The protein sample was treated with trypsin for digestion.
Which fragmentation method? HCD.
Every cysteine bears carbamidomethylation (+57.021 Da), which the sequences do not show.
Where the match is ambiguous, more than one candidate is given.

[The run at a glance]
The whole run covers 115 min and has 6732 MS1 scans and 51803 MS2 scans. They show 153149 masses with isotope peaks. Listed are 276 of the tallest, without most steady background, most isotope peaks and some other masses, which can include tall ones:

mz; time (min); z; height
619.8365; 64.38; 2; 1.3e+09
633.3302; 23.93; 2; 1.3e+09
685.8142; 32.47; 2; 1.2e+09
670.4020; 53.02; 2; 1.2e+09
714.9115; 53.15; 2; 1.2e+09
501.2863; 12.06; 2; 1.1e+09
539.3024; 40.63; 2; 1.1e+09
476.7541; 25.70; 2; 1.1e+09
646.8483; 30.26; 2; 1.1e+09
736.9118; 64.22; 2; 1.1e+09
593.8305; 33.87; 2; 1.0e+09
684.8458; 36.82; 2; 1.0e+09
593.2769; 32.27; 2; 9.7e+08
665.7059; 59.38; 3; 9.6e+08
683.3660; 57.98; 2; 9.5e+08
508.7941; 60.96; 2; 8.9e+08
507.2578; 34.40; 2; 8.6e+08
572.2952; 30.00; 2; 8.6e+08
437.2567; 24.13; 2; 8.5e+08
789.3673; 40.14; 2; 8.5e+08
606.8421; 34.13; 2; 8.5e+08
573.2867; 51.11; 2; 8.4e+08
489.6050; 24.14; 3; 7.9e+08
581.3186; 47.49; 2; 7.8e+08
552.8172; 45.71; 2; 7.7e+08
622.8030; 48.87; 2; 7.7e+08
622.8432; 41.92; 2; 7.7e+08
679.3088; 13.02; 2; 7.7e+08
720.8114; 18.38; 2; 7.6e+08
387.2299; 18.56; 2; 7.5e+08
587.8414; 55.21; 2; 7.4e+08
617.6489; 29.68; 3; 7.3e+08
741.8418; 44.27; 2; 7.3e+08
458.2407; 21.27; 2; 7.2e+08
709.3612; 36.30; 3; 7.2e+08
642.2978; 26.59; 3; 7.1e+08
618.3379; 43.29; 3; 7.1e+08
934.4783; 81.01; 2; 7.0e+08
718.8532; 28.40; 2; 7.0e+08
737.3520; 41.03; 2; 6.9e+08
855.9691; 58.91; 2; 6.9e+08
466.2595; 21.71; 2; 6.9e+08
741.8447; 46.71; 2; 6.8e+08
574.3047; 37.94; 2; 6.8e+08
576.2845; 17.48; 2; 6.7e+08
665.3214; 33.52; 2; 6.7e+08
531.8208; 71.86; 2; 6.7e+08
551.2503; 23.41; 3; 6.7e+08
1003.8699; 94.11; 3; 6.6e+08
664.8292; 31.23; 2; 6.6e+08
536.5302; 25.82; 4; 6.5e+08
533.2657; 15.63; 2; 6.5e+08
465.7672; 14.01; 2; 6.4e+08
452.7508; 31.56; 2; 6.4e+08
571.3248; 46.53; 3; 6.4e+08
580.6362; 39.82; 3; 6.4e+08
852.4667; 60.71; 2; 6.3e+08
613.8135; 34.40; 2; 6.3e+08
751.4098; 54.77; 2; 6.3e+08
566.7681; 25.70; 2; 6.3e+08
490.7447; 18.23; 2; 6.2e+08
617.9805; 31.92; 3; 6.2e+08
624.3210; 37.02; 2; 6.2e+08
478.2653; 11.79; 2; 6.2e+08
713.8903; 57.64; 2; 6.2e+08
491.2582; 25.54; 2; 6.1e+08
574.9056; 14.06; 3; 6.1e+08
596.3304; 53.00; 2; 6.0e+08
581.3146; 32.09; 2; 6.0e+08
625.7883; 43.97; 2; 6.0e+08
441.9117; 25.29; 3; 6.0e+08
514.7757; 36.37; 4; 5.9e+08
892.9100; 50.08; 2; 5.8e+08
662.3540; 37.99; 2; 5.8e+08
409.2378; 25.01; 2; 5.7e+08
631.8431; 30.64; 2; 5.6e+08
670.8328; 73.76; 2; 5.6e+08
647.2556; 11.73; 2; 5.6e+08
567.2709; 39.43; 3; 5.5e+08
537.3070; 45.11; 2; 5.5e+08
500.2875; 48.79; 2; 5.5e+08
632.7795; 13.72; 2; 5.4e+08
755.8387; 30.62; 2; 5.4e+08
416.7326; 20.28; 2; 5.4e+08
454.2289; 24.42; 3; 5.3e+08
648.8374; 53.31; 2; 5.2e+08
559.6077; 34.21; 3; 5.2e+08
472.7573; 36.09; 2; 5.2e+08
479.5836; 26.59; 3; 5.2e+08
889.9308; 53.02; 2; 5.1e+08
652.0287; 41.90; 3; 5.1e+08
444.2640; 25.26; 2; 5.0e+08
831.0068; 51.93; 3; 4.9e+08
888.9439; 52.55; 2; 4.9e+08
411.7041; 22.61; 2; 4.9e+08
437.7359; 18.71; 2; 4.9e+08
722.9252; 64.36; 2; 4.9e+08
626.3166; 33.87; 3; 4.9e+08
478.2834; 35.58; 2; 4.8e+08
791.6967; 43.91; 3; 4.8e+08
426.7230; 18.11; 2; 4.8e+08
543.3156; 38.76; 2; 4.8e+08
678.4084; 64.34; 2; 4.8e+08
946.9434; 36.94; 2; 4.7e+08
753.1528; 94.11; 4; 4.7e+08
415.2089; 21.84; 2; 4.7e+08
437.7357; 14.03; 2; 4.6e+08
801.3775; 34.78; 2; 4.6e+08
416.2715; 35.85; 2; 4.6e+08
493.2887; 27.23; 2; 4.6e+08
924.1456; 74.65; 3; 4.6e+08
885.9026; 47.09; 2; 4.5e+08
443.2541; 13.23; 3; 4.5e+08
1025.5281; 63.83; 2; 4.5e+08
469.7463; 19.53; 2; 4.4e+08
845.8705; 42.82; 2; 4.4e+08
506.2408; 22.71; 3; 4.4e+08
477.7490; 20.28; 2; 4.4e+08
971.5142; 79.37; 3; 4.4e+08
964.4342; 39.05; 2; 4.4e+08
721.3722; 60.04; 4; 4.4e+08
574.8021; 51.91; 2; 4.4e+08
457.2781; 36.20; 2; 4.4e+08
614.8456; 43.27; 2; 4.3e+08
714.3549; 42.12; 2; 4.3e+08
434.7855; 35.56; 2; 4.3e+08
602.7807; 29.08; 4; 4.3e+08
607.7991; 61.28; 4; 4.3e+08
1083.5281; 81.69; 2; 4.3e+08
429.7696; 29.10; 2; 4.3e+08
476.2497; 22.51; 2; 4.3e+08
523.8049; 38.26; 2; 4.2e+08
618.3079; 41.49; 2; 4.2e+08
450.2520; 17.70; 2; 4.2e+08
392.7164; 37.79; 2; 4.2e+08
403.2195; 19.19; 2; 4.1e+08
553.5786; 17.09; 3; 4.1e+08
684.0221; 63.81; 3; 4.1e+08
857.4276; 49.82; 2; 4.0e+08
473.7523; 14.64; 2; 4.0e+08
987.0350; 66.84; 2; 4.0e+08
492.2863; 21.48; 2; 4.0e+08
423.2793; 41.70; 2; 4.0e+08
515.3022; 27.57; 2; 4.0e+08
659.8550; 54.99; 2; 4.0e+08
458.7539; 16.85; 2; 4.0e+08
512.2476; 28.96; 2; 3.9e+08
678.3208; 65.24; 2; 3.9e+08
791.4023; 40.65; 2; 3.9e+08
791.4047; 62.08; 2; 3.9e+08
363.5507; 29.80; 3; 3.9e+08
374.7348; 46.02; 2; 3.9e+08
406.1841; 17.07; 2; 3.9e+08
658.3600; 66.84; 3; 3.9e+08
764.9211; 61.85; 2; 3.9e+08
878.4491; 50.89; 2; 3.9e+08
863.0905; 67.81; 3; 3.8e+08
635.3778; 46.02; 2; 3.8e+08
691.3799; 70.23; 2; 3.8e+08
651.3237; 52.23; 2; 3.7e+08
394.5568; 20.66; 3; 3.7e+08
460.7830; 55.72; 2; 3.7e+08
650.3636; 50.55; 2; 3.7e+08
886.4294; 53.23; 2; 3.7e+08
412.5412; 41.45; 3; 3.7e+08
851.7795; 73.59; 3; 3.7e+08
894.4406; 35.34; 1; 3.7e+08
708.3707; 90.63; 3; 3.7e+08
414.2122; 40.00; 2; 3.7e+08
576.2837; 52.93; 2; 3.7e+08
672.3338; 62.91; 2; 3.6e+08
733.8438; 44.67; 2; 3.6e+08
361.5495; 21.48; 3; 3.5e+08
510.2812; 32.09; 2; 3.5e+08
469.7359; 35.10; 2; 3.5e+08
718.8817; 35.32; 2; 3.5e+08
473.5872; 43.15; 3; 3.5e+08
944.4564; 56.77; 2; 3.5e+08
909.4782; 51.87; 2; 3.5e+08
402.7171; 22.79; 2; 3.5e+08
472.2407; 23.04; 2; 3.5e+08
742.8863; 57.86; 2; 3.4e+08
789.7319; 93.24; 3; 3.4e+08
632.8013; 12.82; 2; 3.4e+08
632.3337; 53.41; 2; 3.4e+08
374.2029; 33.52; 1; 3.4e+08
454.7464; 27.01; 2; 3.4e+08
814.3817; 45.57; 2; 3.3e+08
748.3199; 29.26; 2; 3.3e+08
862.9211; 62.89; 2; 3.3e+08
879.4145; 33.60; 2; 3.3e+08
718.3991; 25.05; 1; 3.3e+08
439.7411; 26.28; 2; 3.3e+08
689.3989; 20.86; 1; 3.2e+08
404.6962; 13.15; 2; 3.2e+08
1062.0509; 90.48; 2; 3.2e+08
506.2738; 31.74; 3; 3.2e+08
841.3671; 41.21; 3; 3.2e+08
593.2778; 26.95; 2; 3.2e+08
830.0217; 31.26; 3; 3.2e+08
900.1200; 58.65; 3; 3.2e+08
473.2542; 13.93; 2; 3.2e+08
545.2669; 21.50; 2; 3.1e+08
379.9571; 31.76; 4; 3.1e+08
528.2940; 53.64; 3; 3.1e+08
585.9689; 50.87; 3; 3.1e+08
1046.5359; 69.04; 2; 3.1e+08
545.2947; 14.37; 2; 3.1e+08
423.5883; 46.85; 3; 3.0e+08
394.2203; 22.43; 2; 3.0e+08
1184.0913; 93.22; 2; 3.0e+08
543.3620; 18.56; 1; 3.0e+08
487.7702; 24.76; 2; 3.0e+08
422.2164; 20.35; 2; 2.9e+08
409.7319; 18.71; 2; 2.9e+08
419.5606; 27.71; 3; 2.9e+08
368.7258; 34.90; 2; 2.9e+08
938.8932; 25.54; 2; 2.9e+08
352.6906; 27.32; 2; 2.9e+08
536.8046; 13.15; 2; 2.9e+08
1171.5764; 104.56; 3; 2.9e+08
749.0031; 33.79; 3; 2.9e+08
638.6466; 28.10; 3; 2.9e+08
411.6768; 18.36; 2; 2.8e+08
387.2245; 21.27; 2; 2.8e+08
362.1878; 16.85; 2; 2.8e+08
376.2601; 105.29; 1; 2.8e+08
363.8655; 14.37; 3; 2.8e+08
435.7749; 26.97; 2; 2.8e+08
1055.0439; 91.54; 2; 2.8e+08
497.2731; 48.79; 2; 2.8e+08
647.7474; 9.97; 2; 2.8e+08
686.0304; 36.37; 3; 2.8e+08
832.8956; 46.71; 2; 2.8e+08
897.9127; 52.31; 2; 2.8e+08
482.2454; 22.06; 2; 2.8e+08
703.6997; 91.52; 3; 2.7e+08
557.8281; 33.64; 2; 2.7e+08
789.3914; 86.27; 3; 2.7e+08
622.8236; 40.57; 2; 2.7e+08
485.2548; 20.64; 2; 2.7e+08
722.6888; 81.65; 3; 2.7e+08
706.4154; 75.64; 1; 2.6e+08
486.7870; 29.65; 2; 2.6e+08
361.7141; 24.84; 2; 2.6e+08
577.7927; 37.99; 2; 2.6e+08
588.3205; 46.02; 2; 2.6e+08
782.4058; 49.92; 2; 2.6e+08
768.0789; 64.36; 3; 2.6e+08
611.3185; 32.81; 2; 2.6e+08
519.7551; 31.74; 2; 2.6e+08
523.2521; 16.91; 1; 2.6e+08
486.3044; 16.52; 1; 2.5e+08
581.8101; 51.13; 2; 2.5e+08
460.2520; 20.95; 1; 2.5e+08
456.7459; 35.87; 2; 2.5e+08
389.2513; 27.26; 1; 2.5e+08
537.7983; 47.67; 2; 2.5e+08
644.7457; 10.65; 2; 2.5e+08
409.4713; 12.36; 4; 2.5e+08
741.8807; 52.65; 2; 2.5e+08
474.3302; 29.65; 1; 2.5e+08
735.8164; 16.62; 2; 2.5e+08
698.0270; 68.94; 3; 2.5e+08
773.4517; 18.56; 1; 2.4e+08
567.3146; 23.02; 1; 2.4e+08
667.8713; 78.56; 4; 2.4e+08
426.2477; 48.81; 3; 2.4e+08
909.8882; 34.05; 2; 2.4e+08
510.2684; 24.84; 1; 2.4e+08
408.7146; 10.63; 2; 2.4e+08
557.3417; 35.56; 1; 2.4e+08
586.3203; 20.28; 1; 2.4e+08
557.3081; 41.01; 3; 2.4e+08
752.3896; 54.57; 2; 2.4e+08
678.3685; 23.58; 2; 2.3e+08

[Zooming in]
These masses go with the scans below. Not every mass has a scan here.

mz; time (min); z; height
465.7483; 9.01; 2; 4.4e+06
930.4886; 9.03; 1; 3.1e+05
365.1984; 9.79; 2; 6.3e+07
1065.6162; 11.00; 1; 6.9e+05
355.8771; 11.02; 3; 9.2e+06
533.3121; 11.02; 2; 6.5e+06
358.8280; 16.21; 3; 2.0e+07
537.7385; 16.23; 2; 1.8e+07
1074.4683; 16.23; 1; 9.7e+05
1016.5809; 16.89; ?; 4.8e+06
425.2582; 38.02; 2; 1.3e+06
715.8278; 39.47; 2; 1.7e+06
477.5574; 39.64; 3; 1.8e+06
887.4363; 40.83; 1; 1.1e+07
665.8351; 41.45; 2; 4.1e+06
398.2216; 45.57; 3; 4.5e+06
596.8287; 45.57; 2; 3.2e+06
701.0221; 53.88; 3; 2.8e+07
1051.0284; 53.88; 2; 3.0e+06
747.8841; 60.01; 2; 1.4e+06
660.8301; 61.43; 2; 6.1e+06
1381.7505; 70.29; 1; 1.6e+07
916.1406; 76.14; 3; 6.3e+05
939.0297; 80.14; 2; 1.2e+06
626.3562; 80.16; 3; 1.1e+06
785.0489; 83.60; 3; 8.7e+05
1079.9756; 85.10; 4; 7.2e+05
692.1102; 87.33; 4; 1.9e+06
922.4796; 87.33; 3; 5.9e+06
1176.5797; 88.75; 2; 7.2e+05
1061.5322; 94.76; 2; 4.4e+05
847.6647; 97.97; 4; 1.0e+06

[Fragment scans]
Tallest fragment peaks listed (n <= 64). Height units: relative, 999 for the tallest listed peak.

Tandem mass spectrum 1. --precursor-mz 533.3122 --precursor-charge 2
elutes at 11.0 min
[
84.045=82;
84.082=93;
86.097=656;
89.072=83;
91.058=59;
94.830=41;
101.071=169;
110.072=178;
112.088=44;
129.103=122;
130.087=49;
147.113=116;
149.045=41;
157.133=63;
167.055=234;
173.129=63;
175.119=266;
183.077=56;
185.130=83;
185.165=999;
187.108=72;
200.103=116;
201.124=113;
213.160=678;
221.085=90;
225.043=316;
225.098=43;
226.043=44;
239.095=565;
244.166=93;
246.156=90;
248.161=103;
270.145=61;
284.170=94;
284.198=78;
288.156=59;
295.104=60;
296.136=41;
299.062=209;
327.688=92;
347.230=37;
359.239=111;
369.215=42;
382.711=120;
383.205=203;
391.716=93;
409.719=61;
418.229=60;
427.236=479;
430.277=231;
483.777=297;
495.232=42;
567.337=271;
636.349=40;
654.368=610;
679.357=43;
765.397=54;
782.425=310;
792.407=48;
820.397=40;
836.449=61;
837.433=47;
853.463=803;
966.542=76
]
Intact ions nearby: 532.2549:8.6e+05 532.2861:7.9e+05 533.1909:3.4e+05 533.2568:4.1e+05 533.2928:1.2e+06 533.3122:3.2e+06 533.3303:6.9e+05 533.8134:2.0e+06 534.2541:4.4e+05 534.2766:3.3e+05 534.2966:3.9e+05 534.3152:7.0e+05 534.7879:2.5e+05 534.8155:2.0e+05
Sequence: VLAQSHAIAR
Match confidence: very strong, 99%
Runners-up: none
Fragment matches:
84.045,imm. Q-NH3
86.097,imm. L/I
101.071,imm. Q
110.072,imm. H
112.088,imm. R-NH3
157.133,int. LA-CO
175.119,y(1)
185.130,int. LA
185.165,a(2)
200.103,int. AQ
213.160,b(2)
225.098,int. SH
246.156,y(2)
284.170,y(5) 2+
284.198,b(3)
296.136,int. SHA
327.688,y(6) 2+
359.239,y(3)
382.711,y(7)-H2O 2+
383.205,y(7)-NH3 2+
391.716,y(7) 2+
418.229,y(8)-H2O 2+
427.236,y(8) 2+
430.277,y(4)
483.777,y(9) 2+
567.337,y(5)
636.349,b(6)
654.368,y(6)
765.397,y(7)-NH3
782.425,y(7)
853.463,y(8)
966.542,y(9)

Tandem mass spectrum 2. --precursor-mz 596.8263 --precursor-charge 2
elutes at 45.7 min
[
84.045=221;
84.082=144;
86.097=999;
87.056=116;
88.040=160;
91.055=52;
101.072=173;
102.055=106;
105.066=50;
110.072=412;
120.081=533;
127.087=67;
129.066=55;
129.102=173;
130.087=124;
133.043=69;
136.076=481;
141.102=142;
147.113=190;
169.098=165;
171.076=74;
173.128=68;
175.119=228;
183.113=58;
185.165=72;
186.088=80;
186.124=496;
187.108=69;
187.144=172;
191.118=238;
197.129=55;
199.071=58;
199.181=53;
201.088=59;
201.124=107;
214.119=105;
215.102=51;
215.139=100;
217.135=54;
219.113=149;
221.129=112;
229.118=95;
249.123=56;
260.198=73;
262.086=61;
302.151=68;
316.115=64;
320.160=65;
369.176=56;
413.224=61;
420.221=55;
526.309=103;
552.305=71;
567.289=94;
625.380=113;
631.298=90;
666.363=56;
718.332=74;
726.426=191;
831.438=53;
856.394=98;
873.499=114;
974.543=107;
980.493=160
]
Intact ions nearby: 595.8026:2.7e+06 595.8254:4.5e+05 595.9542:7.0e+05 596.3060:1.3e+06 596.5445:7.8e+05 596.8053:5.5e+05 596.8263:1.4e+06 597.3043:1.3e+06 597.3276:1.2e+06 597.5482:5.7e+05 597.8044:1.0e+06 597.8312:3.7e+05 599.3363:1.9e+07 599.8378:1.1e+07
Sequence: AFTFTVLTHR
Match confidence: very strong, 99%
Runners-up: none
Fragment matches:
86.097,imm. L/I
110.072,imm. H
120.081,imm. F
175.119,y(1)
191.118,a(2)
219.113,b(2)
302.151,b(3)-H2O
320.160,b(3)
413.224,y(3)
526.309,y(4)
552.305,y(9)-H2O 2+
625.380,y(5)
726.426,y(6)
873.499,y(7)
974.543,y(8)

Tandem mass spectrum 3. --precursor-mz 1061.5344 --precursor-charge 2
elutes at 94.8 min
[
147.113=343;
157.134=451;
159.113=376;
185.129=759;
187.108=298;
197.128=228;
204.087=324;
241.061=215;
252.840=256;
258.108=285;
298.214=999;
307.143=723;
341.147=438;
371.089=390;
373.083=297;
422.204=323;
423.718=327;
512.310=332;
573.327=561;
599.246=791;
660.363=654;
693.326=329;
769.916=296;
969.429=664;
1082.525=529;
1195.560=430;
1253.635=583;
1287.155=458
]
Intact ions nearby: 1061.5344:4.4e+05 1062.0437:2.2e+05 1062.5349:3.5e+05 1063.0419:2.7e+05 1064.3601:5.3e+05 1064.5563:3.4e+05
Sequence: ALIVDVDQWIEQLYECK
Match confidence: very strong, 99%
Runners-up: none
Fragment matches:
147.113,y(1)
157.134,a(2)
185.129,b(2)
258.108,int. EQ
298.214,b(3)
307.143,y(2)
512.310,b(5)
599.246,y(4)
969.429,y(7)
1082.525,y(8)

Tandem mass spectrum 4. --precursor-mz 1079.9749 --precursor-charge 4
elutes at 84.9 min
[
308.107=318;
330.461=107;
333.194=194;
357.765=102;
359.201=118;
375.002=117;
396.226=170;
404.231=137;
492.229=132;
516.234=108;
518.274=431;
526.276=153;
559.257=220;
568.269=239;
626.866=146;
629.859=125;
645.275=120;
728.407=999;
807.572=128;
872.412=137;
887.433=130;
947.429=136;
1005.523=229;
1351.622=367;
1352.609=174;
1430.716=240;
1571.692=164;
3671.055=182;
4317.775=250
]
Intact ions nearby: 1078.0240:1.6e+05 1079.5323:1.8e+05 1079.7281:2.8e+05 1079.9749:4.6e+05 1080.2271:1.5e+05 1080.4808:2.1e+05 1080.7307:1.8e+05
Sequence: FCIASNGAVNTLLSAEDVLSCCSNCGYGCEGGYPINAWK with an M+2 precursor
Match confidence: weak, 50%
Runners-up: FCIASNGAVNTLLSAEDVLSCCSN[Deamidated]CGYGCEGGYPINAWK with an M+1 precursor - very weak, 5%
Fragment matches (top candidate):
308.107,b(2)
333.194,y(2)
396.226,int. PINA
404.231,y(3)
492.229,b(4)
518.274,y(4)
728.407,y(6)
1005.523,y(9)
1351.622,y(12)
1430.716,b(14)-H2O
1571.692,y(14)

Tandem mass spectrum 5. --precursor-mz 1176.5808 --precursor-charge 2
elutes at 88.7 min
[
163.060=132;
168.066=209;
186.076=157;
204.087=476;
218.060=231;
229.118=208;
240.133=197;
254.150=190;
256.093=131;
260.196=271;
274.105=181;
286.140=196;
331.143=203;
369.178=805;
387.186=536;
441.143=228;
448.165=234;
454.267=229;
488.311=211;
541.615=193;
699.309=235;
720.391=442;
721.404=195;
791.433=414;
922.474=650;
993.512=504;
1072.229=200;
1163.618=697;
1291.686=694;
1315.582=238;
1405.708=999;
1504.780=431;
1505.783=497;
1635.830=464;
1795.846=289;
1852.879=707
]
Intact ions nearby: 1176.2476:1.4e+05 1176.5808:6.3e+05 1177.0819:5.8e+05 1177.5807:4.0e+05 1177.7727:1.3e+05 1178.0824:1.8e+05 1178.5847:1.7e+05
Sequence: LDGTIGCMVNGAGLAMATMDIIK
Match confidence: very strong, 99%
Runners-up: none
Fragment matches:
218.060,int. GC
229.118,b(2)
256.093,int. DGT-H2O
260.196,y(2)
274.105,int. DGT
286.140,b(3)
331.143,int. IGC
369.178,b(4)-H2O
387.186,b(4)
448.165,int. GCMV
488.311,y(4)
699.309,b(7)-H2O
720.391,y(6)
791.433,y(7)
922.474,y(8)
993.512,y(9)
1163.618,y(11)
1291.686,y(13)
1405.708,y(14)
1504.780,y(15)
1505.783,y(15) M+1
1635.830,y(16)
1795.846,y(17)
1852.879,y(18)

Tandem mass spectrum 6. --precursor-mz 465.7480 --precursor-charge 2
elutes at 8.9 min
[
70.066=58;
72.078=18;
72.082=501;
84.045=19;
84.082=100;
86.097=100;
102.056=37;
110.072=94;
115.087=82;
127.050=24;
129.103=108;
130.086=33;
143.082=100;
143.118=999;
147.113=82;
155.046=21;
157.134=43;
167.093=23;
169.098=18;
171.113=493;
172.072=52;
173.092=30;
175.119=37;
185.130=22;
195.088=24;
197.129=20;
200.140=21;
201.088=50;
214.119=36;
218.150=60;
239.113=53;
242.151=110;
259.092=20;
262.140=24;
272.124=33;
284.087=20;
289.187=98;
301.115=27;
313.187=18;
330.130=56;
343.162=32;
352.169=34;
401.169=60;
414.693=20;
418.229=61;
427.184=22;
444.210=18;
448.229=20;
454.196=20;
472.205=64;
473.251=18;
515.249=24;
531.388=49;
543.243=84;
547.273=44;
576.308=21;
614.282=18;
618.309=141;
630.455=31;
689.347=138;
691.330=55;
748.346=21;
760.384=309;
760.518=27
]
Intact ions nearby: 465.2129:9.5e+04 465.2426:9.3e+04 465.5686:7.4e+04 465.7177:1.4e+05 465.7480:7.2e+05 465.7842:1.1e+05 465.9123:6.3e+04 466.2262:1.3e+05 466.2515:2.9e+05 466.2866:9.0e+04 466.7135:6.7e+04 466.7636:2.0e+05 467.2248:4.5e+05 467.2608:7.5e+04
Sequence: AVAAAEEAAK
Match confidence: very strong, 99%
Runners-up: none
Fragment matches:
72.082,imm. V
84.045,imm. E-H2O
84.082,imm. K-NH3
102.056,imm. E
115.087,int. AA-CO
129.103,y(1)-H2O
130.086,y(1)-NH3
143.082,int. AA
143.118,a(2)
147.113,y(1)
171.113,b(2)
173.092,int. AE-CO
200.140,y(2)-H2O
201.088,int. AE
214.119,int. AAA
218.150,y(2)
242.151,b(3)
259.092,int. EE
272.124,int. AAE
289.187,y(3)
313.187,b(4)
330.130,int. AEE
343.162,int. AAAE
401.169,int. AAEE
418.229,y(4)
547.273,y(5)
618.309,y(6)
689.347,y(7)
760.384,y(8)

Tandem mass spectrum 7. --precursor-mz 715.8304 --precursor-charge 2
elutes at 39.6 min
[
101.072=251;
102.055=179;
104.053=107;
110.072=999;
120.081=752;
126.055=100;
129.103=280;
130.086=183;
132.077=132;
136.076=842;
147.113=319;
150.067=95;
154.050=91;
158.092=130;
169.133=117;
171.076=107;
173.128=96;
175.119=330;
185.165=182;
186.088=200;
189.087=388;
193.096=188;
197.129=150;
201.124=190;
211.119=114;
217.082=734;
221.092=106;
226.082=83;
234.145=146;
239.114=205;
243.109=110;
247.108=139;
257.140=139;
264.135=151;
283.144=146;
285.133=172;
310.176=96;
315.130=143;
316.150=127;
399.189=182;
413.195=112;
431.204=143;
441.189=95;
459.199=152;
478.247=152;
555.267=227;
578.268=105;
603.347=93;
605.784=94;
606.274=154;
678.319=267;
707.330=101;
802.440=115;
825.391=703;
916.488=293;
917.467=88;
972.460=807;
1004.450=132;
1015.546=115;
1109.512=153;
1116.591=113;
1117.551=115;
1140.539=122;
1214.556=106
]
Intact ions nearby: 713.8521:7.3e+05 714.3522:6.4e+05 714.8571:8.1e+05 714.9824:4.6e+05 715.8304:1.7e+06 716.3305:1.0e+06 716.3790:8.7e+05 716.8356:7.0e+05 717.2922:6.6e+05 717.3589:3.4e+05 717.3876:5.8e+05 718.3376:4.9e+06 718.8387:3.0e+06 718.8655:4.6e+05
Sequence: GYTHFFAETAMR
Match confidence: very strong, 99%
Runners-up: none
Fragment matches:
102.055,imm. E
104.053,imm. M
110.072,imm. H
120.081,imm. F
136.076,imm. Y
158.092,y(1)-NH3
175.119,y(1)
193.096,a(2)
211.119,int. TH-CO
221.092,b(2)
239.114,int. TH
257.140,int. HF-CO
285.133,int. HF
413.195,y(7) 2+
431.204,a(4)
441.189,b(4)-H2O
459.199,b(4)
478.247,y(4)
555.267,y(9) 2+
578.268,a(5)
605.784,y(10) 2+
606.274,b(5)
678.319,y(6)
707.330,precursor-NH3 2+
825.391,y(7)
972.460,y(8)
1109.512,y(9)

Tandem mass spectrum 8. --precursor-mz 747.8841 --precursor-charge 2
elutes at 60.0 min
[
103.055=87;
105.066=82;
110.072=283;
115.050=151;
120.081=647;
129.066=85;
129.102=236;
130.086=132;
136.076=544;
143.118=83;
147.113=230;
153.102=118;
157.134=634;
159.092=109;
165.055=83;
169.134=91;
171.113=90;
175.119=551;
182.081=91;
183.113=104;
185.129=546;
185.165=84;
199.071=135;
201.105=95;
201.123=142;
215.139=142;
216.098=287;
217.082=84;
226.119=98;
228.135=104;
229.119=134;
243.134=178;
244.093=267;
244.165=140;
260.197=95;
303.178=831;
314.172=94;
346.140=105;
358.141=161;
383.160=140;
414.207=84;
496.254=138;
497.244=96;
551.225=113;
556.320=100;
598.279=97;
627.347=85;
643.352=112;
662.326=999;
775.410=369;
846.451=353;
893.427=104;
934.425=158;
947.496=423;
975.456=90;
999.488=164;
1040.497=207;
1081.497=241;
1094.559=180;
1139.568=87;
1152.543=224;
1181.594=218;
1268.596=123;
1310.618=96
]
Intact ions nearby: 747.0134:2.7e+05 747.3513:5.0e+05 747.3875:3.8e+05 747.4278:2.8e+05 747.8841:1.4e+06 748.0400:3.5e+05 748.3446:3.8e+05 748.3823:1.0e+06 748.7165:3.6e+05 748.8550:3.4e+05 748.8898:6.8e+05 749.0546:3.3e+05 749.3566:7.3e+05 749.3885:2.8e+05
Sequence: ALESFTALPFDQR
Match confidence: very strong, 99%
Runners-up: none
Fragment matches:
120.081,imm. F
157.134,a(2)
175.119,y(1)
185.129,b(2)
199.071,int. ES-H2O
215.139,int. LE-CO
216.098,int. DQ-CO
217.082,int. ES
243.134,int. LE
244.093,int. DQ
303.178,y(2)
314.172,b(3)
662.326,y(5)
775.410,y(6)
846.451,y(7)
947.496,y(8)
1094.559,y(9)
1181.594,y(10)

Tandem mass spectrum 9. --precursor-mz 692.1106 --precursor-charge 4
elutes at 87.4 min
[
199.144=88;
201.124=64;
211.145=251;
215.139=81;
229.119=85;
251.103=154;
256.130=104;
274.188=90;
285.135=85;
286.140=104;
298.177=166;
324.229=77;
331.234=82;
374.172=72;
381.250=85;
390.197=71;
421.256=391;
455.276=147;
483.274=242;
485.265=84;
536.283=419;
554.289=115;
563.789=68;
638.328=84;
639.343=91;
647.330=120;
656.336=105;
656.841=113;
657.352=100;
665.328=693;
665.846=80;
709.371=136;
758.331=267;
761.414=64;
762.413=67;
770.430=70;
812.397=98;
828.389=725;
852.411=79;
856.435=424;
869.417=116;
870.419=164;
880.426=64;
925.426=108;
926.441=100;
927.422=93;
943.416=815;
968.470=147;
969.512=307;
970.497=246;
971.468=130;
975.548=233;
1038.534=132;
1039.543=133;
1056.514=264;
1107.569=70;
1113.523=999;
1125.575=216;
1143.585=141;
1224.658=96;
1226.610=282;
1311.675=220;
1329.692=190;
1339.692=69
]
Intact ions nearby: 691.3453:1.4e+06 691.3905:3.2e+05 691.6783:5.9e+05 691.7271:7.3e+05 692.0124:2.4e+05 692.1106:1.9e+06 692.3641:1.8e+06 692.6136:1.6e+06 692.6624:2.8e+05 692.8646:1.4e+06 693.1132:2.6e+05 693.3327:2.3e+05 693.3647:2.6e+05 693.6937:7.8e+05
Sequence: VVFHPEFLSSVSPLIGLDYEDFVR
Match confidence: very strong, 99%
Runners-up: none
Fragment matches:
199.144,b(2)
201.124,int. LS
211.145,int. PL
229.119,int. LD
274.188,y(2)
285.135,int. FH
286.140,int. GLD
298.177,int. SPL
324.229,int. PLI
374.172,int. PEF
381.250,int. PLIG
421.256,y(3)
455.276,a(4)
483.274,b(4)
485.265,b(8) 2+
536.283,y(4)
656.336,b(12)-H2O 2+
656.841,b(12)-H2O 2+ M+1
665.328,y(5)
709.371,b(6)
761.414,b(14)-H2O 2+
828.389,y(6)
856.435,b(7)
943.416,y(7)
969.512,b(8)
1038.534,b(9)-H2O
1039.543,b(9)-H2O M+1
1056.514,y(8)
1113.523,y(9)
1125.575,b(10)-H2O
1143.585,b(10)
1224.658,b(11)-H2O
1226.610,y(10)
1311.675,b(12)-H2O
1329.692,b(12)
1339.692,y(11)

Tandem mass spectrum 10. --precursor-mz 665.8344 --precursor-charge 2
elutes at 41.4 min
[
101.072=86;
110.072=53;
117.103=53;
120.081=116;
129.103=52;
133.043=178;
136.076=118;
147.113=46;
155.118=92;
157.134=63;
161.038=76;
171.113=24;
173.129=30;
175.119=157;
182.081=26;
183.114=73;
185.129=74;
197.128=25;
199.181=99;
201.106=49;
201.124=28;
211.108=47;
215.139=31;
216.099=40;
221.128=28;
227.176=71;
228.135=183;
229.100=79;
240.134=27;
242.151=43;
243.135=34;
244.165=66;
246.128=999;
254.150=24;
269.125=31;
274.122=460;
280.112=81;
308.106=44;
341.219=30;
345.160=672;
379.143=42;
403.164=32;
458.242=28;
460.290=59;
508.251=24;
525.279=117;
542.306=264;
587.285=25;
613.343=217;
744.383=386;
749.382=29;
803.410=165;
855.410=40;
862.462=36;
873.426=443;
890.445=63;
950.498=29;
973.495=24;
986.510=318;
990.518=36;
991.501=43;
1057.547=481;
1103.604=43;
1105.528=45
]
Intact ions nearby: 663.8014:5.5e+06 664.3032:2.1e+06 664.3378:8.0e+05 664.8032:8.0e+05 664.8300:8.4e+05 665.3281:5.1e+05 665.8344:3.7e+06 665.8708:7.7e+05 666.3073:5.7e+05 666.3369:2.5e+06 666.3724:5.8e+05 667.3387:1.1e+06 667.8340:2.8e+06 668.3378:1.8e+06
Sequence: CLALEMAPNGVR
Match confidence: very strong, 99%
Runners-up: none
Fragment matches:
133.043,a(1)
157.134,int. LA-CO
175.119,y(1)
185.129,int. LA
215.139,int. LE-CO
243.135,int. LE
246.128,a(2)
269.125,int. PNG
274.122,b(2)
345.160,b(3)
458.242,b(4)
525.279,y(5)-NH3
542.306,y(5)
587.285,b(5)
613.343,y(6)
744.383,y(7)
855.410,y(8)-H2O
873.426,y(8)
986.510,y(9)
1057.547,y(10)
Likely co-fragmented peptide: VQIQIDYVQPK [z=2] - y(1) 147.113, b(2) 228.135, y(2) 244.165, b(3) 341.219, y(6) 749.382, y(7) 862.462, y(9) 1103.604

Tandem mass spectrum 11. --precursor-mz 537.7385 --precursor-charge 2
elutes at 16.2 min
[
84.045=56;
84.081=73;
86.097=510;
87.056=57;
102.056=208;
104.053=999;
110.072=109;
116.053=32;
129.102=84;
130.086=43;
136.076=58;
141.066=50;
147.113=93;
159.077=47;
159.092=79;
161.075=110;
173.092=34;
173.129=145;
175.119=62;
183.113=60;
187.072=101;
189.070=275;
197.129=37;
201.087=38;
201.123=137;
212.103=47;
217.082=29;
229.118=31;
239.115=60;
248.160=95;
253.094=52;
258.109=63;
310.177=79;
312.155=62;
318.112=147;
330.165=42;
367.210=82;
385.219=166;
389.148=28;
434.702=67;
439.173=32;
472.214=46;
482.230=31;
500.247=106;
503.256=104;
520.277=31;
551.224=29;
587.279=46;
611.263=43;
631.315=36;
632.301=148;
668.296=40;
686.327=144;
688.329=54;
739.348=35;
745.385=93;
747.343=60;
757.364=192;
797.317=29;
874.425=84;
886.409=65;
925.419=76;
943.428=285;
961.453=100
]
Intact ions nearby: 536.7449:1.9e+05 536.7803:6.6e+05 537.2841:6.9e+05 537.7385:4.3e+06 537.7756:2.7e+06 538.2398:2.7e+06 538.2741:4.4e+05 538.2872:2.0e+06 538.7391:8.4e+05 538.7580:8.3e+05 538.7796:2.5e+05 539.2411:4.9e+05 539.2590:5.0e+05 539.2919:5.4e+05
Sequence: MGEAWDHTK
Match confidence: very strong, 99%
Runners-up: none
Fragment matches:
84.045,imm. E-H2O
84.081,imm. K-NH3
102.056,imm. E
104.053,imm. M
110.072,imm. H
129.102,y(1)-H2O
130.086,y(1)-NH3
147.113,y(1)
159.077,int. GE-CO
159.092,imm. W
161.075,a(2)
173.092,int. EA-CO
187.072,int. GE
189.070,b(2)
201.087,int. EA
239.115,int. HT
248.160,y(2)
253.094,int. DH
258.109,int. GEA
318.112,b(3)
367.210,y(3)-H2O
385.219,y(3)
389.148,b(4)
434.702,y(7)-H2O 2+
439.173,int. WDH
472.214,y(8) 2+
500.247,y(4)
686.327,y(5)
739.348,y(6)-H2O
757.364,y(6)
886.409,y(7)
925.419,y(8)-H2O
943.428,y(8)
Likely co-fragmented peptide: ISEIEAQER [z=2] - y(1) 175.119, b(2) 201.123, b(3) 330.165, y(4) 503.256, y(5) 632.301, y(6) 745.385, y(7) 874.425

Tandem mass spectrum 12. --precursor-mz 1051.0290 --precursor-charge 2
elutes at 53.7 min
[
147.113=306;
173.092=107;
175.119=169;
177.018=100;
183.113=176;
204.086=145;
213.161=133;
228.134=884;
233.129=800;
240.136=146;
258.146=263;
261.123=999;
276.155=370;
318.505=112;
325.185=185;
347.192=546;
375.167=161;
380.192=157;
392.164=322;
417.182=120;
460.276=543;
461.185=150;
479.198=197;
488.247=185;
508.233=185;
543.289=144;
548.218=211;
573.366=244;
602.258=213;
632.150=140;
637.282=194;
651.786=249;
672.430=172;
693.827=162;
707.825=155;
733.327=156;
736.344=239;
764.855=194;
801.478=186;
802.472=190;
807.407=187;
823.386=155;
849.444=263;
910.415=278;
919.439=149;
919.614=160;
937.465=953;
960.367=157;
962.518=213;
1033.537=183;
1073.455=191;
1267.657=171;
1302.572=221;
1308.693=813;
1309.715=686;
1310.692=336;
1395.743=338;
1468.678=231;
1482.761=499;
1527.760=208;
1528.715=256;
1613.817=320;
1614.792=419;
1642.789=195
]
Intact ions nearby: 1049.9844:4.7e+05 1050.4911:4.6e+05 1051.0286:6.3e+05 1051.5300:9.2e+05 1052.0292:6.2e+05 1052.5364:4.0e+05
Sequence: INPYMSSPCHIEVILAEK
Match confidence: very strong, 99%
Runners-up: none
Fragment matches:
147.113,y(1)
213.161,int. VI
228.134,b(2)
233.129,int. PY-CO
258.146,y(2)-H2O
261.123,int. PY
276.155,y(2)
325.185,b(3)
347.192,y(3)
375.167,int. NPY
380.192,int. HIE
392.164,int. PYM
460.276,y(4)
479.198,int. PYMS
488.247,b(4)
508.233,int. PCHI
573.366,y(5)
602.258,b(5)-NH3
672.430,y(6)
736.344,int. PCHIEV
764.855,b(13) 2+
801.478,y(7)
807.407,y(14) 2+
937.465,y(16) 2+
1308.693,y(11)
1395.743,y(12)
1482.761,y(13)
1528.715,b(13)
1613.817,y(14)

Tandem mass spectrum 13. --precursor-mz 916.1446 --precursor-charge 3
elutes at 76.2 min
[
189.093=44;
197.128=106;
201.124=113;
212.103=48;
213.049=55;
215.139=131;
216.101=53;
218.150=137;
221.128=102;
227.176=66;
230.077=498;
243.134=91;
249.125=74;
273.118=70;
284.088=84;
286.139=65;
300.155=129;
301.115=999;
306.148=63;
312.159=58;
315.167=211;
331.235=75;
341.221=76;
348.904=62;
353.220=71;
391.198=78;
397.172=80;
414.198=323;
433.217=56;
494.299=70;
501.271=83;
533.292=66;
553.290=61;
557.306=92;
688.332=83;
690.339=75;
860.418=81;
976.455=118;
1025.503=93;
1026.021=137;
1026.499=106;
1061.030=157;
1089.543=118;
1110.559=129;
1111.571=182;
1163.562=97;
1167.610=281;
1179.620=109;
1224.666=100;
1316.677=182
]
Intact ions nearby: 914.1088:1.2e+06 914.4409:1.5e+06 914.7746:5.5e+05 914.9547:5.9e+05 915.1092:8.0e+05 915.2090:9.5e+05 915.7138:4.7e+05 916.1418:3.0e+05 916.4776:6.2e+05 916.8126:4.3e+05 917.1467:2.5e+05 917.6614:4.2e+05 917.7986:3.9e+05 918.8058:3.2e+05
Sequence: NDAILVAGSFNSQLHETDLLNYLAK
Match confidence: strong, 90%
Runners-up: none
Fragment matches:
201.124,y(2)-NH3
213.049,b(2)-NH3
218.150,y(2)
227.176,int. IL
230.077,b(2)
273.118,a(3)
284.088,b(3)-NH3
300.155,int. DAI
301.115,b(3)
315.167,int. VAGS
331.235,y(3)
391.198,int. LNY
397.172,b(4)-NH3
414.198,b(4)
494.299,y(4)
1025.503,y(18) 2+
1061.030,y(19) 2+
1110.559,y(20) 2+
1179.620,y(10)
1316.677,y(11)

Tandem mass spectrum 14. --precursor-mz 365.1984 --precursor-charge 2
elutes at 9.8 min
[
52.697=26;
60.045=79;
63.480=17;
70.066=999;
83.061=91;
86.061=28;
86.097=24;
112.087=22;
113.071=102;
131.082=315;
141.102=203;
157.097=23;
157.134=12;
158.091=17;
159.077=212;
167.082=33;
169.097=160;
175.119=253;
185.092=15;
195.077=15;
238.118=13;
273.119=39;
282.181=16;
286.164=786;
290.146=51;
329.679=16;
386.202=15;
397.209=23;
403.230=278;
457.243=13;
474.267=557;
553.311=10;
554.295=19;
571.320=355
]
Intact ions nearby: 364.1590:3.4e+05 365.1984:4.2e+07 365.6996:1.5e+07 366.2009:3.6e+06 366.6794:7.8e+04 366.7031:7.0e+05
Sequence: ASPADLR
Match confidence: weak, 60%
Runners-up: ASPALDR - very weak, 35%
Fragment matches (top candidate):
60.045,imm. S
70.066,imm. P
86.097,imm. L/I
112.087,imm. R-NH3
131.082,a(2)
141.102,int. PA-CO
157.097,int. SP-CO
158.091,y(1)-NH3
159.077,b(2)
167.082,int. SP-H2O
169.097,int. PA
175.119,y(1)
185.092,int. SP
238.118,b(3)-H2O
286.164,y(5) 2+
329.679,y(6) 2+
386.202,y(3)-NH3
397.209,int. PADL
403.230,y(3)
457.243,y(4)-NH3
474.267,y(4)
553.311,y(5)-H2O
554.295,y(5)-NH3
571.320,y(5)

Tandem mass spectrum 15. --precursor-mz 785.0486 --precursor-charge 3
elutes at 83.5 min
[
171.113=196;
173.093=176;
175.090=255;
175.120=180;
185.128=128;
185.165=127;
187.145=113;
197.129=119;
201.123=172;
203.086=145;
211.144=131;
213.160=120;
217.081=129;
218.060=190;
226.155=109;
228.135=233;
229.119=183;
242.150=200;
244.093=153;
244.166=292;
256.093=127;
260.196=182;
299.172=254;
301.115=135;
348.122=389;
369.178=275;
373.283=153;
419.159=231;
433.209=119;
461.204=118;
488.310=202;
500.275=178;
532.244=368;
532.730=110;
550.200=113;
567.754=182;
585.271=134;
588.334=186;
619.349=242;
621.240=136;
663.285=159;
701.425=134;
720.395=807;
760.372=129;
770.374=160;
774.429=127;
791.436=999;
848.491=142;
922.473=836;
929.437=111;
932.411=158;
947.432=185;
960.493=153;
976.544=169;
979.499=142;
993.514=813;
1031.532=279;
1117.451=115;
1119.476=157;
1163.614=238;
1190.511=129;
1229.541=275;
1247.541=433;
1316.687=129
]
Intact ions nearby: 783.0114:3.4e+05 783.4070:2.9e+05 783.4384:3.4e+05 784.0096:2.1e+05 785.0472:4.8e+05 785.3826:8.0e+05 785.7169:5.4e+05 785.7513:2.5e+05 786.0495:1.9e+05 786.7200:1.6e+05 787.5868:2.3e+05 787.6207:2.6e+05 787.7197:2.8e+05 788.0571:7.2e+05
Against scan 5, the neutral mass is about 0.98 Da heavier. Recurring here: scan 5's b(2), y(2), y(4), y(6), y(7), y(8), y(9) and y(11).
Sequence: LDGTIGCMVN[Deamidated]GAGLAMATMDIIK
Match confidence: strong, 95%
Runners-up: none
Fragment matches:
171.113,int. IG
173.093,int. AT
175.090,int. AM-CO
185.128,int. LA
187.145,y(3) 2+
201.123,a(2)
203.086,int. AM
218.060,int. GC
229.119,b(2)
242.150,int. AGL
244.093,int. N[Deamidated]GA
260.196,y(2)
299.172,int. GAGL
301.115,int. N[Deamidated]GAG
348.122,int. TMD
369.178,b(4)-H2O
373.283,y(3)
419.159,int. ATMD
461.204,int. TMDI
488.310,y(4)
500.275,b(5)
619.349,y(5)
720.395,y(6)
791.436,y(7)
922.473,y(8)
929.437,b(9)-H2O
947.432,b(9)
993.514,y(9)
1119.476,b(11)
1163.614,y(11)
1190.511,b(12)
1229.541,b(13)-H2O
1247.541,b(13)

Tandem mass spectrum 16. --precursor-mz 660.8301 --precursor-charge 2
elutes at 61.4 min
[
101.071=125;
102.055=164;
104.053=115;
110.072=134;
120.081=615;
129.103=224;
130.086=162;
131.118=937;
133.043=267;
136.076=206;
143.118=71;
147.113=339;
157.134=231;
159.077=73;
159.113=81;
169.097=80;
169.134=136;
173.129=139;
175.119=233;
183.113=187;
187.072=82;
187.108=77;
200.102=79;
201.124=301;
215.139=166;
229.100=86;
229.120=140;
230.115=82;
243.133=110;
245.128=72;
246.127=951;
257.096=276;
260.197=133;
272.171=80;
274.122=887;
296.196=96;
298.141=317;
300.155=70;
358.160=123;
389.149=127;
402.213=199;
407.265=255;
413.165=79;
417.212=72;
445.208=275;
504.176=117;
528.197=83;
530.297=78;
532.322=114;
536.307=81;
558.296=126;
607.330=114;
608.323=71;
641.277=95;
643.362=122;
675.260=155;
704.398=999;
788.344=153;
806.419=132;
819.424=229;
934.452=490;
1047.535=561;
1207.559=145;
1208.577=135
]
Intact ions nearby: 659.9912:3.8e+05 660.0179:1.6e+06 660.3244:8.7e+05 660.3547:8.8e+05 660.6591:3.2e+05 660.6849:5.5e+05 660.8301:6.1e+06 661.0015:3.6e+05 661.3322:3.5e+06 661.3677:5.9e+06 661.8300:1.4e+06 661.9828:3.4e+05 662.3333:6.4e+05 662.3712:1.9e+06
Sequence: ICLDDPAEFLK
Match confidence: very strong, 99%
Runners-up: none
Fragment matches:
102.055,imm. E
120.081,imm. F
129.103,y(1)-H2O
130.086,y(1)-NH3
133.043,imm. C(cam)
147.113,y(1)
169.097,int. PA
201.124,int. LD-CO
229.120,int. LD
246.127,a(2)
260.197,y(2)
274.122,b(2)
298.141,int. PAE
389.149,int. CLD
407.265,y(3)
413.165,int. DPAE
445.208,int. PAEF
504.176,int. CLDD
536.307,y(4)
558.296,int. PAEFL
704.398,y(6)
819.424,y(7)
934.452,y(8)
1047.535,y(9)
1207.559,y(10)

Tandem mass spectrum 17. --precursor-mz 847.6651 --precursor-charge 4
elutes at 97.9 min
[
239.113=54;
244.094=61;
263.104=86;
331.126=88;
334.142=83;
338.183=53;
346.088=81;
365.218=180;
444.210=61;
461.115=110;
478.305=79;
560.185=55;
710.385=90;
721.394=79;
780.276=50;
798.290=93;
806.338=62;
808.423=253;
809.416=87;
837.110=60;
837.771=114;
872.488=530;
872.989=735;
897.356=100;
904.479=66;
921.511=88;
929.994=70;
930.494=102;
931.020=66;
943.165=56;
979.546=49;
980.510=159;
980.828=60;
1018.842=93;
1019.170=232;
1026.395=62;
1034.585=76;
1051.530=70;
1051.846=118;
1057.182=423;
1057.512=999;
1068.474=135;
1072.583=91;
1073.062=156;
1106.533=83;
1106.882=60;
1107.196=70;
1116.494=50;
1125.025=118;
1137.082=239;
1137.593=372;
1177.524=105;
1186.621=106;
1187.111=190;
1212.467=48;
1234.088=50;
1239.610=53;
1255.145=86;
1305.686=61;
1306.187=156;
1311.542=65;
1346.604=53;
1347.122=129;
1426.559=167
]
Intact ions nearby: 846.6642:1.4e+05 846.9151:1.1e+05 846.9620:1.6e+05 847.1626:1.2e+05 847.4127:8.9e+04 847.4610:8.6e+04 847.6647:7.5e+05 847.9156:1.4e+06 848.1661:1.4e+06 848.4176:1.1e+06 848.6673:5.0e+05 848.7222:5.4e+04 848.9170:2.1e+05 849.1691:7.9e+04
Sequence: AFDDDDVTHVEGEVDPVRDLEIISNELFAK
Match confidence: very strong, 99%
Runners-up: none
Fragment matches:
239.113,int. TH
244.094,int. NE
263.104,int. FD
331.126,int. SNE
334.142,b(3)
338.183,int. VTH
346.088,int. DDD
365.218,y(3)
444.210,int. ISNE
461.115,int. DDDD
478.305,y(4)
710.385,int. PVRDLE
721.394,y(6)
808.423,y(7)
837.110,y(22) 3+
872.488,y(15) 2+
872.989,y(15) 2+ M+1
904.479,y(8)-NH3
921.511,y(8)
929.994,y(16) 2+
930.494,y(16) 2+ M+1
979.546,y(17) 2+
980.510,y(26) 3+
1018.842,y(27) 3+
1019.170,y(27) 3+ M+1
1034.585,y(9)
1057.182,y(28) 3+
1057.512,b(28) 3+
1072.583,y(19) 2+
1137.082,y(20) 2+
1137.593,y(20) 2+ M+1
1177.524,b(21) 2+
1186.621,y(21) 2+
1234.088,b(22) 2+
1255.145,y(22) 2+
1305.686,y(23) 2+
1306.187,y(23) 2+ M+1

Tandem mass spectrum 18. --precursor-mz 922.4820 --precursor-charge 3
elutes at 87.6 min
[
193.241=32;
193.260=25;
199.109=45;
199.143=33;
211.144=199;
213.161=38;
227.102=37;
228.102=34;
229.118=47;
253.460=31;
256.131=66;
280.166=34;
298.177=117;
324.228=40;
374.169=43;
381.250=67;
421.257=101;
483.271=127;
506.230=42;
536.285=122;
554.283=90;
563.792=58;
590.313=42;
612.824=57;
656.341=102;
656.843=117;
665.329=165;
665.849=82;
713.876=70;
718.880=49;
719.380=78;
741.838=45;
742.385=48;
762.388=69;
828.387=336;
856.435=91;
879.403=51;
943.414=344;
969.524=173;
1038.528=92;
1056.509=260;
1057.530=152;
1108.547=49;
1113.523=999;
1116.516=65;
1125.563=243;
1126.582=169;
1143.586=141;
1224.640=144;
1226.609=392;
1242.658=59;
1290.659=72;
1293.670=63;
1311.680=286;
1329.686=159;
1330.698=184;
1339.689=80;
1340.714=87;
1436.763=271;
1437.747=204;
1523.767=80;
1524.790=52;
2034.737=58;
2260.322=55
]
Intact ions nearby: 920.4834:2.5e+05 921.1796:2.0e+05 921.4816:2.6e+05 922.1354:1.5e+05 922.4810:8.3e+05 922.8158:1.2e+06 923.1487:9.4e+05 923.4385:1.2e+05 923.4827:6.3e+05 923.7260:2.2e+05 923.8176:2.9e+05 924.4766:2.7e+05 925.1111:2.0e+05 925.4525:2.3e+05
The same neutral mass as scan 9, at another charge and at about the same time. Shared peaks include scan 9's y(4), y(5), y(6), y(7), y(8), y(9), y(10) and y(11).
Sequence: VVFHPEFLSSVSPLIGLDYEDFVR
Match confidence: very strong, 99%
Runners-up: none
Fragment matches:
199.109,int. PE-CO
199.143,b(2)
211.144,int. PL
227.102,int. PE
229.118,int. LD
280.166,int. SPL-H2O
298.177,int. SPL
324.228,int. PLI
374.169,int. PEF
381.250,int. PLIG
421.257,y(3)
483.271,b(4)
536.285,y(4)
612.824,b(11)-H2O 2+
656.341,b(12)-H2O 2+
656.843,b(12)-H2O 2+ M+1
665.329,y(5)
713.876,b(13) 2+
718.880,y(12) 2+
719.380,y(12) 2+ M+1
762.388,y(13) 2+
828.387,y(6)
856.435,b(7)
943.414,y(7)
969.524,b(8)
1038.528,b(9)-H2O
1056.509,y(8)
1113.523,y(9)
1125.563,b(10)-H2O
1143.586,b(10)
1224.640,b(11)-H2O
1226.609,y(10)
1242.658,b(11)
1311.680,b(12)-H2O
1329.686,b(12)
1330.698,b(12) M+1
1339.689,y(11)
1436.763,y(12)
1523.767,y(13)

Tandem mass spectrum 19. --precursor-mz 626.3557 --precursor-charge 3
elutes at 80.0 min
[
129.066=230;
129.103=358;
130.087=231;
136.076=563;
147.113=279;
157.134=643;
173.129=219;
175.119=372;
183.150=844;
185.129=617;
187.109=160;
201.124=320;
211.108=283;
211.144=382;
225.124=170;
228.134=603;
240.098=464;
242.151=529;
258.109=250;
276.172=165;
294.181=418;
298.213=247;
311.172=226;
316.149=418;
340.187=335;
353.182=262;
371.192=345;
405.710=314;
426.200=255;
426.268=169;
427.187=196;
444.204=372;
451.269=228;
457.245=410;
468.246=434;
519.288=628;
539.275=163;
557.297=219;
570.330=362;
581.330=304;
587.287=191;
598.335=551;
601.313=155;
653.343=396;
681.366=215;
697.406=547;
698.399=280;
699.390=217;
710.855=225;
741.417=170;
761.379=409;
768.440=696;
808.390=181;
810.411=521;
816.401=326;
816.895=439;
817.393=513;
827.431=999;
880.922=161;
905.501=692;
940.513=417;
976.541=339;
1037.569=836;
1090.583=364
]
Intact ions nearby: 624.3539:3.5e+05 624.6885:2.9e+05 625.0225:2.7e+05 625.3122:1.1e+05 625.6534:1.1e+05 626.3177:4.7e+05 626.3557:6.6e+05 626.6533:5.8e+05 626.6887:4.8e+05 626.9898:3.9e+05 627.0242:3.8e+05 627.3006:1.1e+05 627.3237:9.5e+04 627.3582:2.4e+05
Sequence: ALLQSLDVPIEQLYFK
Match confidence: very strong, 99%
Runners-up: none
Fragment matches:
129.103,y(1)-H2O
130.087,y(1)-NH3
136.076,imm. Y
147.113,y(1)
157.134,a(2)
185.129,b(2)
276.172,y(2)-H2O
294.181,y(2)
298.213,b(3)
316.149,int. SLD
340.187,int. PIE
353.182,int. IEQ-H2O
371.192,int. IEQ
405.710,y(6)-NH3 2+
426.268,b(4)
457.245,y(3)
468.246,int. PIEQ
519.288,y(8) 2+
570.330,y(4)
581.330,int. PIEQL
681.366,y(5)-NH3
741.417,b(7)
810.411,y(6)-NH3
827.431,y(6)
940.513,y(7)
1037.569,y(8)
Likely co-fragmented peptide: VQQTDSQNAHAVFYLR [z=3] - y(1) 175.119, b(2) 228.134, y(3) 451.269, y(4) 598.335, y(5) 697.406, y(6) 768.440, y(7) 905.501, y(8) 976.541, y(9) 1090.583

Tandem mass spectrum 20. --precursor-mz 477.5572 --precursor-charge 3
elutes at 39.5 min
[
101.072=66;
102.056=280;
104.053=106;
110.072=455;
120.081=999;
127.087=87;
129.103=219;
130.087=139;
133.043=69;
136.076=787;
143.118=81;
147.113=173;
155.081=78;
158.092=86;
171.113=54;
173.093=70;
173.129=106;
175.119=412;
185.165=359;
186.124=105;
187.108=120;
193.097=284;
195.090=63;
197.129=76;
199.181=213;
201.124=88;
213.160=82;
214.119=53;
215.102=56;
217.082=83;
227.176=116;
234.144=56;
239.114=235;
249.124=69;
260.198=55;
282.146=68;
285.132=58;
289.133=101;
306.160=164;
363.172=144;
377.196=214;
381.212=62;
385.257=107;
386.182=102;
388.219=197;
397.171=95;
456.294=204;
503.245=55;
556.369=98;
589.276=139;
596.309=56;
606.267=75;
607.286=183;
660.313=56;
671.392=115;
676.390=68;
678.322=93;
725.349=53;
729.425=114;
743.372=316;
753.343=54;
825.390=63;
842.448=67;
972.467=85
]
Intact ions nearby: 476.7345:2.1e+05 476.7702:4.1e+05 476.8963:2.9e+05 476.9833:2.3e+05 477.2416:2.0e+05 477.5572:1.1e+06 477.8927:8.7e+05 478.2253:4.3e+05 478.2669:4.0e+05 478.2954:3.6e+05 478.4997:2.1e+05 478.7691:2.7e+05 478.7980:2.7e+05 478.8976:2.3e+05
Same neutral mass as scan 7, at another charge and at about the same time. Recurring here: that scan's b(5), y(1), y(6), y(7) and y(8).
Sequence: GYTHFFAETAMR
Match confidence: very strong, 99%
Runners-up: none
Fragment matches:
102.056,imm. E
104.053,imm. M
110.072,imm. H
120.081,imm. F
136.076,imm. Y
155.081,int. TA-H2O
158.092,y(1)-NH3
173.093,int. TA
175.119,y(1)
193.097,a(2)
239.114,int. TH
285.132,int. HF
289.133,y(2)-NH3
306.160,y(2)
377.196,y(3)
386.182,int. THF
589.276,y(5)-H2O
606.267,b(5)
607.286,y(5)
660.313,y(6)-H2O
678.322,y(6)
753.343,b(6)
825.390,y(7)
972.467,y(8)

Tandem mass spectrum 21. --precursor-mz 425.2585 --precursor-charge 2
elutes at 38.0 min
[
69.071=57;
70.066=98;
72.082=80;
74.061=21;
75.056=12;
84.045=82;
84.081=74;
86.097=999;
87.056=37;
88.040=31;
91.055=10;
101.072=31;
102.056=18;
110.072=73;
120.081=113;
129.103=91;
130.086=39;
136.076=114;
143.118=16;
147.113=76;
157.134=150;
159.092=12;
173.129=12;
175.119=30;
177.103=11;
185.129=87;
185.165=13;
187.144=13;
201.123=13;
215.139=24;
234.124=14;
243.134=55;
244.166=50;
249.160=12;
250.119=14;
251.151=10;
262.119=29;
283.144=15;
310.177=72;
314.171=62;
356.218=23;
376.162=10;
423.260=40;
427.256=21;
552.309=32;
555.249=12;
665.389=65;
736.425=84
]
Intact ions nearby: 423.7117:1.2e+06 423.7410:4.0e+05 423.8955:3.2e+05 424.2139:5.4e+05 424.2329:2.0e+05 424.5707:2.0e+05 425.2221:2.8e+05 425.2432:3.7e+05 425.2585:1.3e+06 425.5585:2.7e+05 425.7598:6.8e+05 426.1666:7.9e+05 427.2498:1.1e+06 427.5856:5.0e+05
Sequence: IAELIYK
Match confidence: moderate, 80%
Runners-up: none
Fragment matches:
84.045,imm. E-H2O
84.081,imm. K-NH3
86.097,imm. L/I
102.056,imm. E
129.103,y(1)-H2O
130.086,y(1)-NH3
136.076,imm. Y
147.113,y(1)
157.134,a(2)
185.129,b(2)
215.139,int. EL-CO
243.134,int. EL
310.177,y(2)
314.171,b(3)
356.218,int. ELI
423.260,y(3)
427.256,b(4)
665.389,y(5)
736.425,y(6)

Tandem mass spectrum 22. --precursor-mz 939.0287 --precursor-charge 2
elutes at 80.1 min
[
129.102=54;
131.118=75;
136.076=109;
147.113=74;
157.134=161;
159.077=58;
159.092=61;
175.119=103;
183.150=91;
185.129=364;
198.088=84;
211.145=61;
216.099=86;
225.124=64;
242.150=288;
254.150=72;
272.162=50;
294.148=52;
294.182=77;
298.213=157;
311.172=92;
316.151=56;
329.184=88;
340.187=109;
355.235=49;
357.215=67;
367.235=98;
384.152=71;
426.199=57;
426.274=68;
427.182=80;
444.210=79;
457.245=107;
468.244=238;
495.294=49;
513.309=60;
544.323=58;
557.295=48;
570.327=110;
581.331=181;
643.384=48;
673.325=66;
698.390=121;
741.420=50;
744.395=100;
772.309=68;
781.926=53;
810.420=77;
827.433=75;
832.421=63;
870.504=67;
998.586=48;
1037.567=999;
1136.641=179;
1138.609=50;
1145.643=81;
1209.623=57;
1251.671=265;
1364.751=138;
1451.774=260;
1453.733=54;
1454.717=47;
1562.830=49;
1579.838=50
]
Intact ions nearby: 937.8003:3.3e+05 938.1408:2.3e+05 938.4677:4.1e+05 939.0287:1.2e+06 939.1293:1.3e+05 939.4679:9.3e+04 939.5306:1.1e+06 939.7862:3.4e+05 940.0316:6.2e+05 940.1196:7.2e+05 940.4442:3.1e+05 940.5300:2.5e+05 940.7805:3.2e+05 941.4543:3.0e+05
Same neutral mass as scan 19, in a different charge state and at about the same time. Shared peaks include scan 19's b(4), b(7), y(1), y(2), y(3), y(4), y(6) and y(8).
Sequence: ALLQSLDVPIEQLYFK
Match confidence: very strong, 99%
Runners-up: none
Fragment matches:
129.102,y(1)-H2O
136.076,imm. Y
147.113,y(1)
157.134,a(2)
183.150,int. PI-CO
185.129,b(2)
198.088,int. QS-H2O
211.145,int. PI
216.099,int. QS
242.150,int. LQ
294.182,y(2)
298.213,b(3)
311.172,int. LQS-H2O
316.151,int. SLD
329.184,int. LQS
340.187,int. PIE
355.235,int. LLQ
426.274,b(4)
444.210,int. QSLD
457.245,y(3)
468.244,int. PIEQ
495.294,b(5)-H2O
513.309,b(5)
570.327,y(4)
581.331,int. PIEQL
698.390,y(5)
741.420,b(7)
744.395,int. PIEQLY
827.433,y(6)
1037.567,y(8)
1136.641,y(9)
1251.671,y(10)
1364.751,y(11)
1451.774,y(12)
1562.830,y(13)-NH3
1579.838,y(13)

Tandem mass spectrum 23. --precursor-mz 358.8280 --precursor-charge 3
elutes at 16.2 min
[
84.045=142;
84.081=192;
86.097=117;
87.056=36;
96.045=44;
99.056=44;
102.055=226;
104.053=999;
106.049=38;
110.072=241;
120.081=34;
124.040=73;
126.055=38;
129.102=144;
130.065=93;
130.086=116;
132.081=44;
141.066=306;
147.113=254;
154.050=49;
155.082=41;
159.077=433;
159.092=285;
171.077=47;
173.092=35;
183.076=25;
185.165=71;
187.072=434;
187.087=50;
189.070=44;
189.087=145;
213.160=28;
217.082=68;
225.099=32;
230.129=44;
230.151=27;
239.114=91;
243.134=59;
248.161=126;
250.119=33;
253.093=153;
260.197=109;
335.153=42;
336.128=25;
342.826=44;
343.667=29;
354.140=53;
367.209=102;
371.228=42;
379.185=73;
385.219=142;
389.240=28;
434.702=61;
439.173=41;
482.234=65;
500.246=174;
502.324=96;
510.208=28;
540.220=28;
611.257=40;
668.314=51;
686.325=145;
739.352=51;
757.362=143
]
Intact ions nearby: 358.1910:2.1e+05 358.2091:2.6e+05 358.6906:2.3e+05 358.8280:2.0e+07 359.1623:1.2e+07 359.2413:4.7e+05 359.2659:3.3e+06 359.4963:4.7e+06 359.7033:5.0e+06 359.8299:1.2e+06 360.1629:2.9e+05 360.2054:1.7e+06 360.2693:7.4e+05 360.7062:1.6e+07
The same neutral mass as scan 11, in a different charge state and at about the same time. Recurring here: scan 11's b(2), y(1), y(2), y(3), y(4), y(5) and y(6).
Sequence: MGEAWDHTK
Match confidence: very strong, 99%
Runners-up: none
Fragment matches:
84.045,imm. E-H2O
84.081,imm. K-NH3
102.055,imm. E
104.053,imm. M
110.072,imm. H
129.102,y(1)-H2O
130.086,y(1)-NH3
147.113,y(1)
159.077,int. GE-CO
159.092,imm. W
187.072,int. GE
189.070,b(2)
225.099,int. DH-CO
230.151,y(2)-H2O
239.114,int. HT
248.161,y(2)
253.093,int. DH
335.153,y(5)-NH3 2+
336.128,int. DHT-H2O
343.667,y(5) 2+
354.140,int. DHT
367.209,y(3)-H2O
379.185,y(6) 2+
385.219,y(3)
434.702,y(7)-H2O 2+
439.173,int. WDH
482.234,y(4)-H2O
500.246,y(4)
510.208,int. AWDH
540.220,int. WDHT
668.314,y(5)-H2O
686.325,y(5)
739.352,y(6)-H2O
757.362,y(6)

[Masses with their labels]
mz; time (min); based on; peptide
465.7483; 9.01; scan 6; AVAAAEEAAK
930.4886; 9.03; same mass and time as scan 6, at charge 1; AVAAAEEAAK
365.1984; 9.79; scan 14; ASPADLR (uncertain)
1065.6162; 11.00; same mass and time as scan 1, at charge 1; VLAQSHAIAR
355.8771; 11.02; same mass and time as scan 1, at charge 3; VLAQSHAIAR
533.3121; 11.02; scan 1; VLAQSHAIAR
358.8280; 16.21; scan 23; MGEAWDHTK
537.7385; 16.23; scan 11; MGEAWDHTK
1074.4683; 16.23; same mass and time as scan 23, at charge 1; MGEAWDHTK
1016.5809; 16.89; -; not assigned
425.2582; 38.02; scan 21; IAELIYK (uncertain)
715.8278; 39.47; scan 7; GYTHFFAETAMR
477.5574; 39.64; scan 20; GYTHFFAETAMR
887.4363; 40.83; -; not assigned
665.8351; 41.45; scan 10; CLALEMAPNGVR
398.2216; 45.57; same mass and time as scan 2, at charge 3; AFTFTVLTHR
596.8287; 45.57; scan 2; AFTFTVLTHR
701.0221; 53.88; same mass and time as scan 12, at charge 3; INPYMSSPCHIEVILAEK
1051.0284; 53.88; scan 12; INPYMSSPCHIEVILAEK
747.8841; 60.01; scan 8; ALESFTALPFDQR
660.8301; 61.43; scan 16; ICLDDPAEFLK
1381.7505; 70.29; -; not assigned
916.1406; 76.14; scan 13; NDAILVAGSFNSQLHETDLLNYLAK
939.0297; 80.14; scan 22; ALLQSLDVPIEQLYFK
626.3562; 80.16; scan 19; ALLQSLDVPIEQLYFK
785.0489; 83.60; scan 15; LDGTIGCMVN[Deamidated]GAGLAMATMDIIK
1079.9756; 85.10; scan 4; FCIASNGAVNTLLSAEDVLSCCSNCGYGCEGGYPINAWK with an M+2 precursor (uncertain)
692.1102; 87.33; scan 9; VVFHPEFLSSVSPLIGLDYEDFVR
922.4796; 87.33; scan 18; VVFHPEFLSSVSPLIGLDYEDFVR
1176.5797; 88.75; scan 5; LDGTIGCMVNGAGLAMATMDIIK
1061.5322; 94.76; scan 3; ALIVDVDQWIEQLYECK
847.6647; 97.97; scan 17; AFDDDDVTHVEGEVDPVRDLEIISNELFAK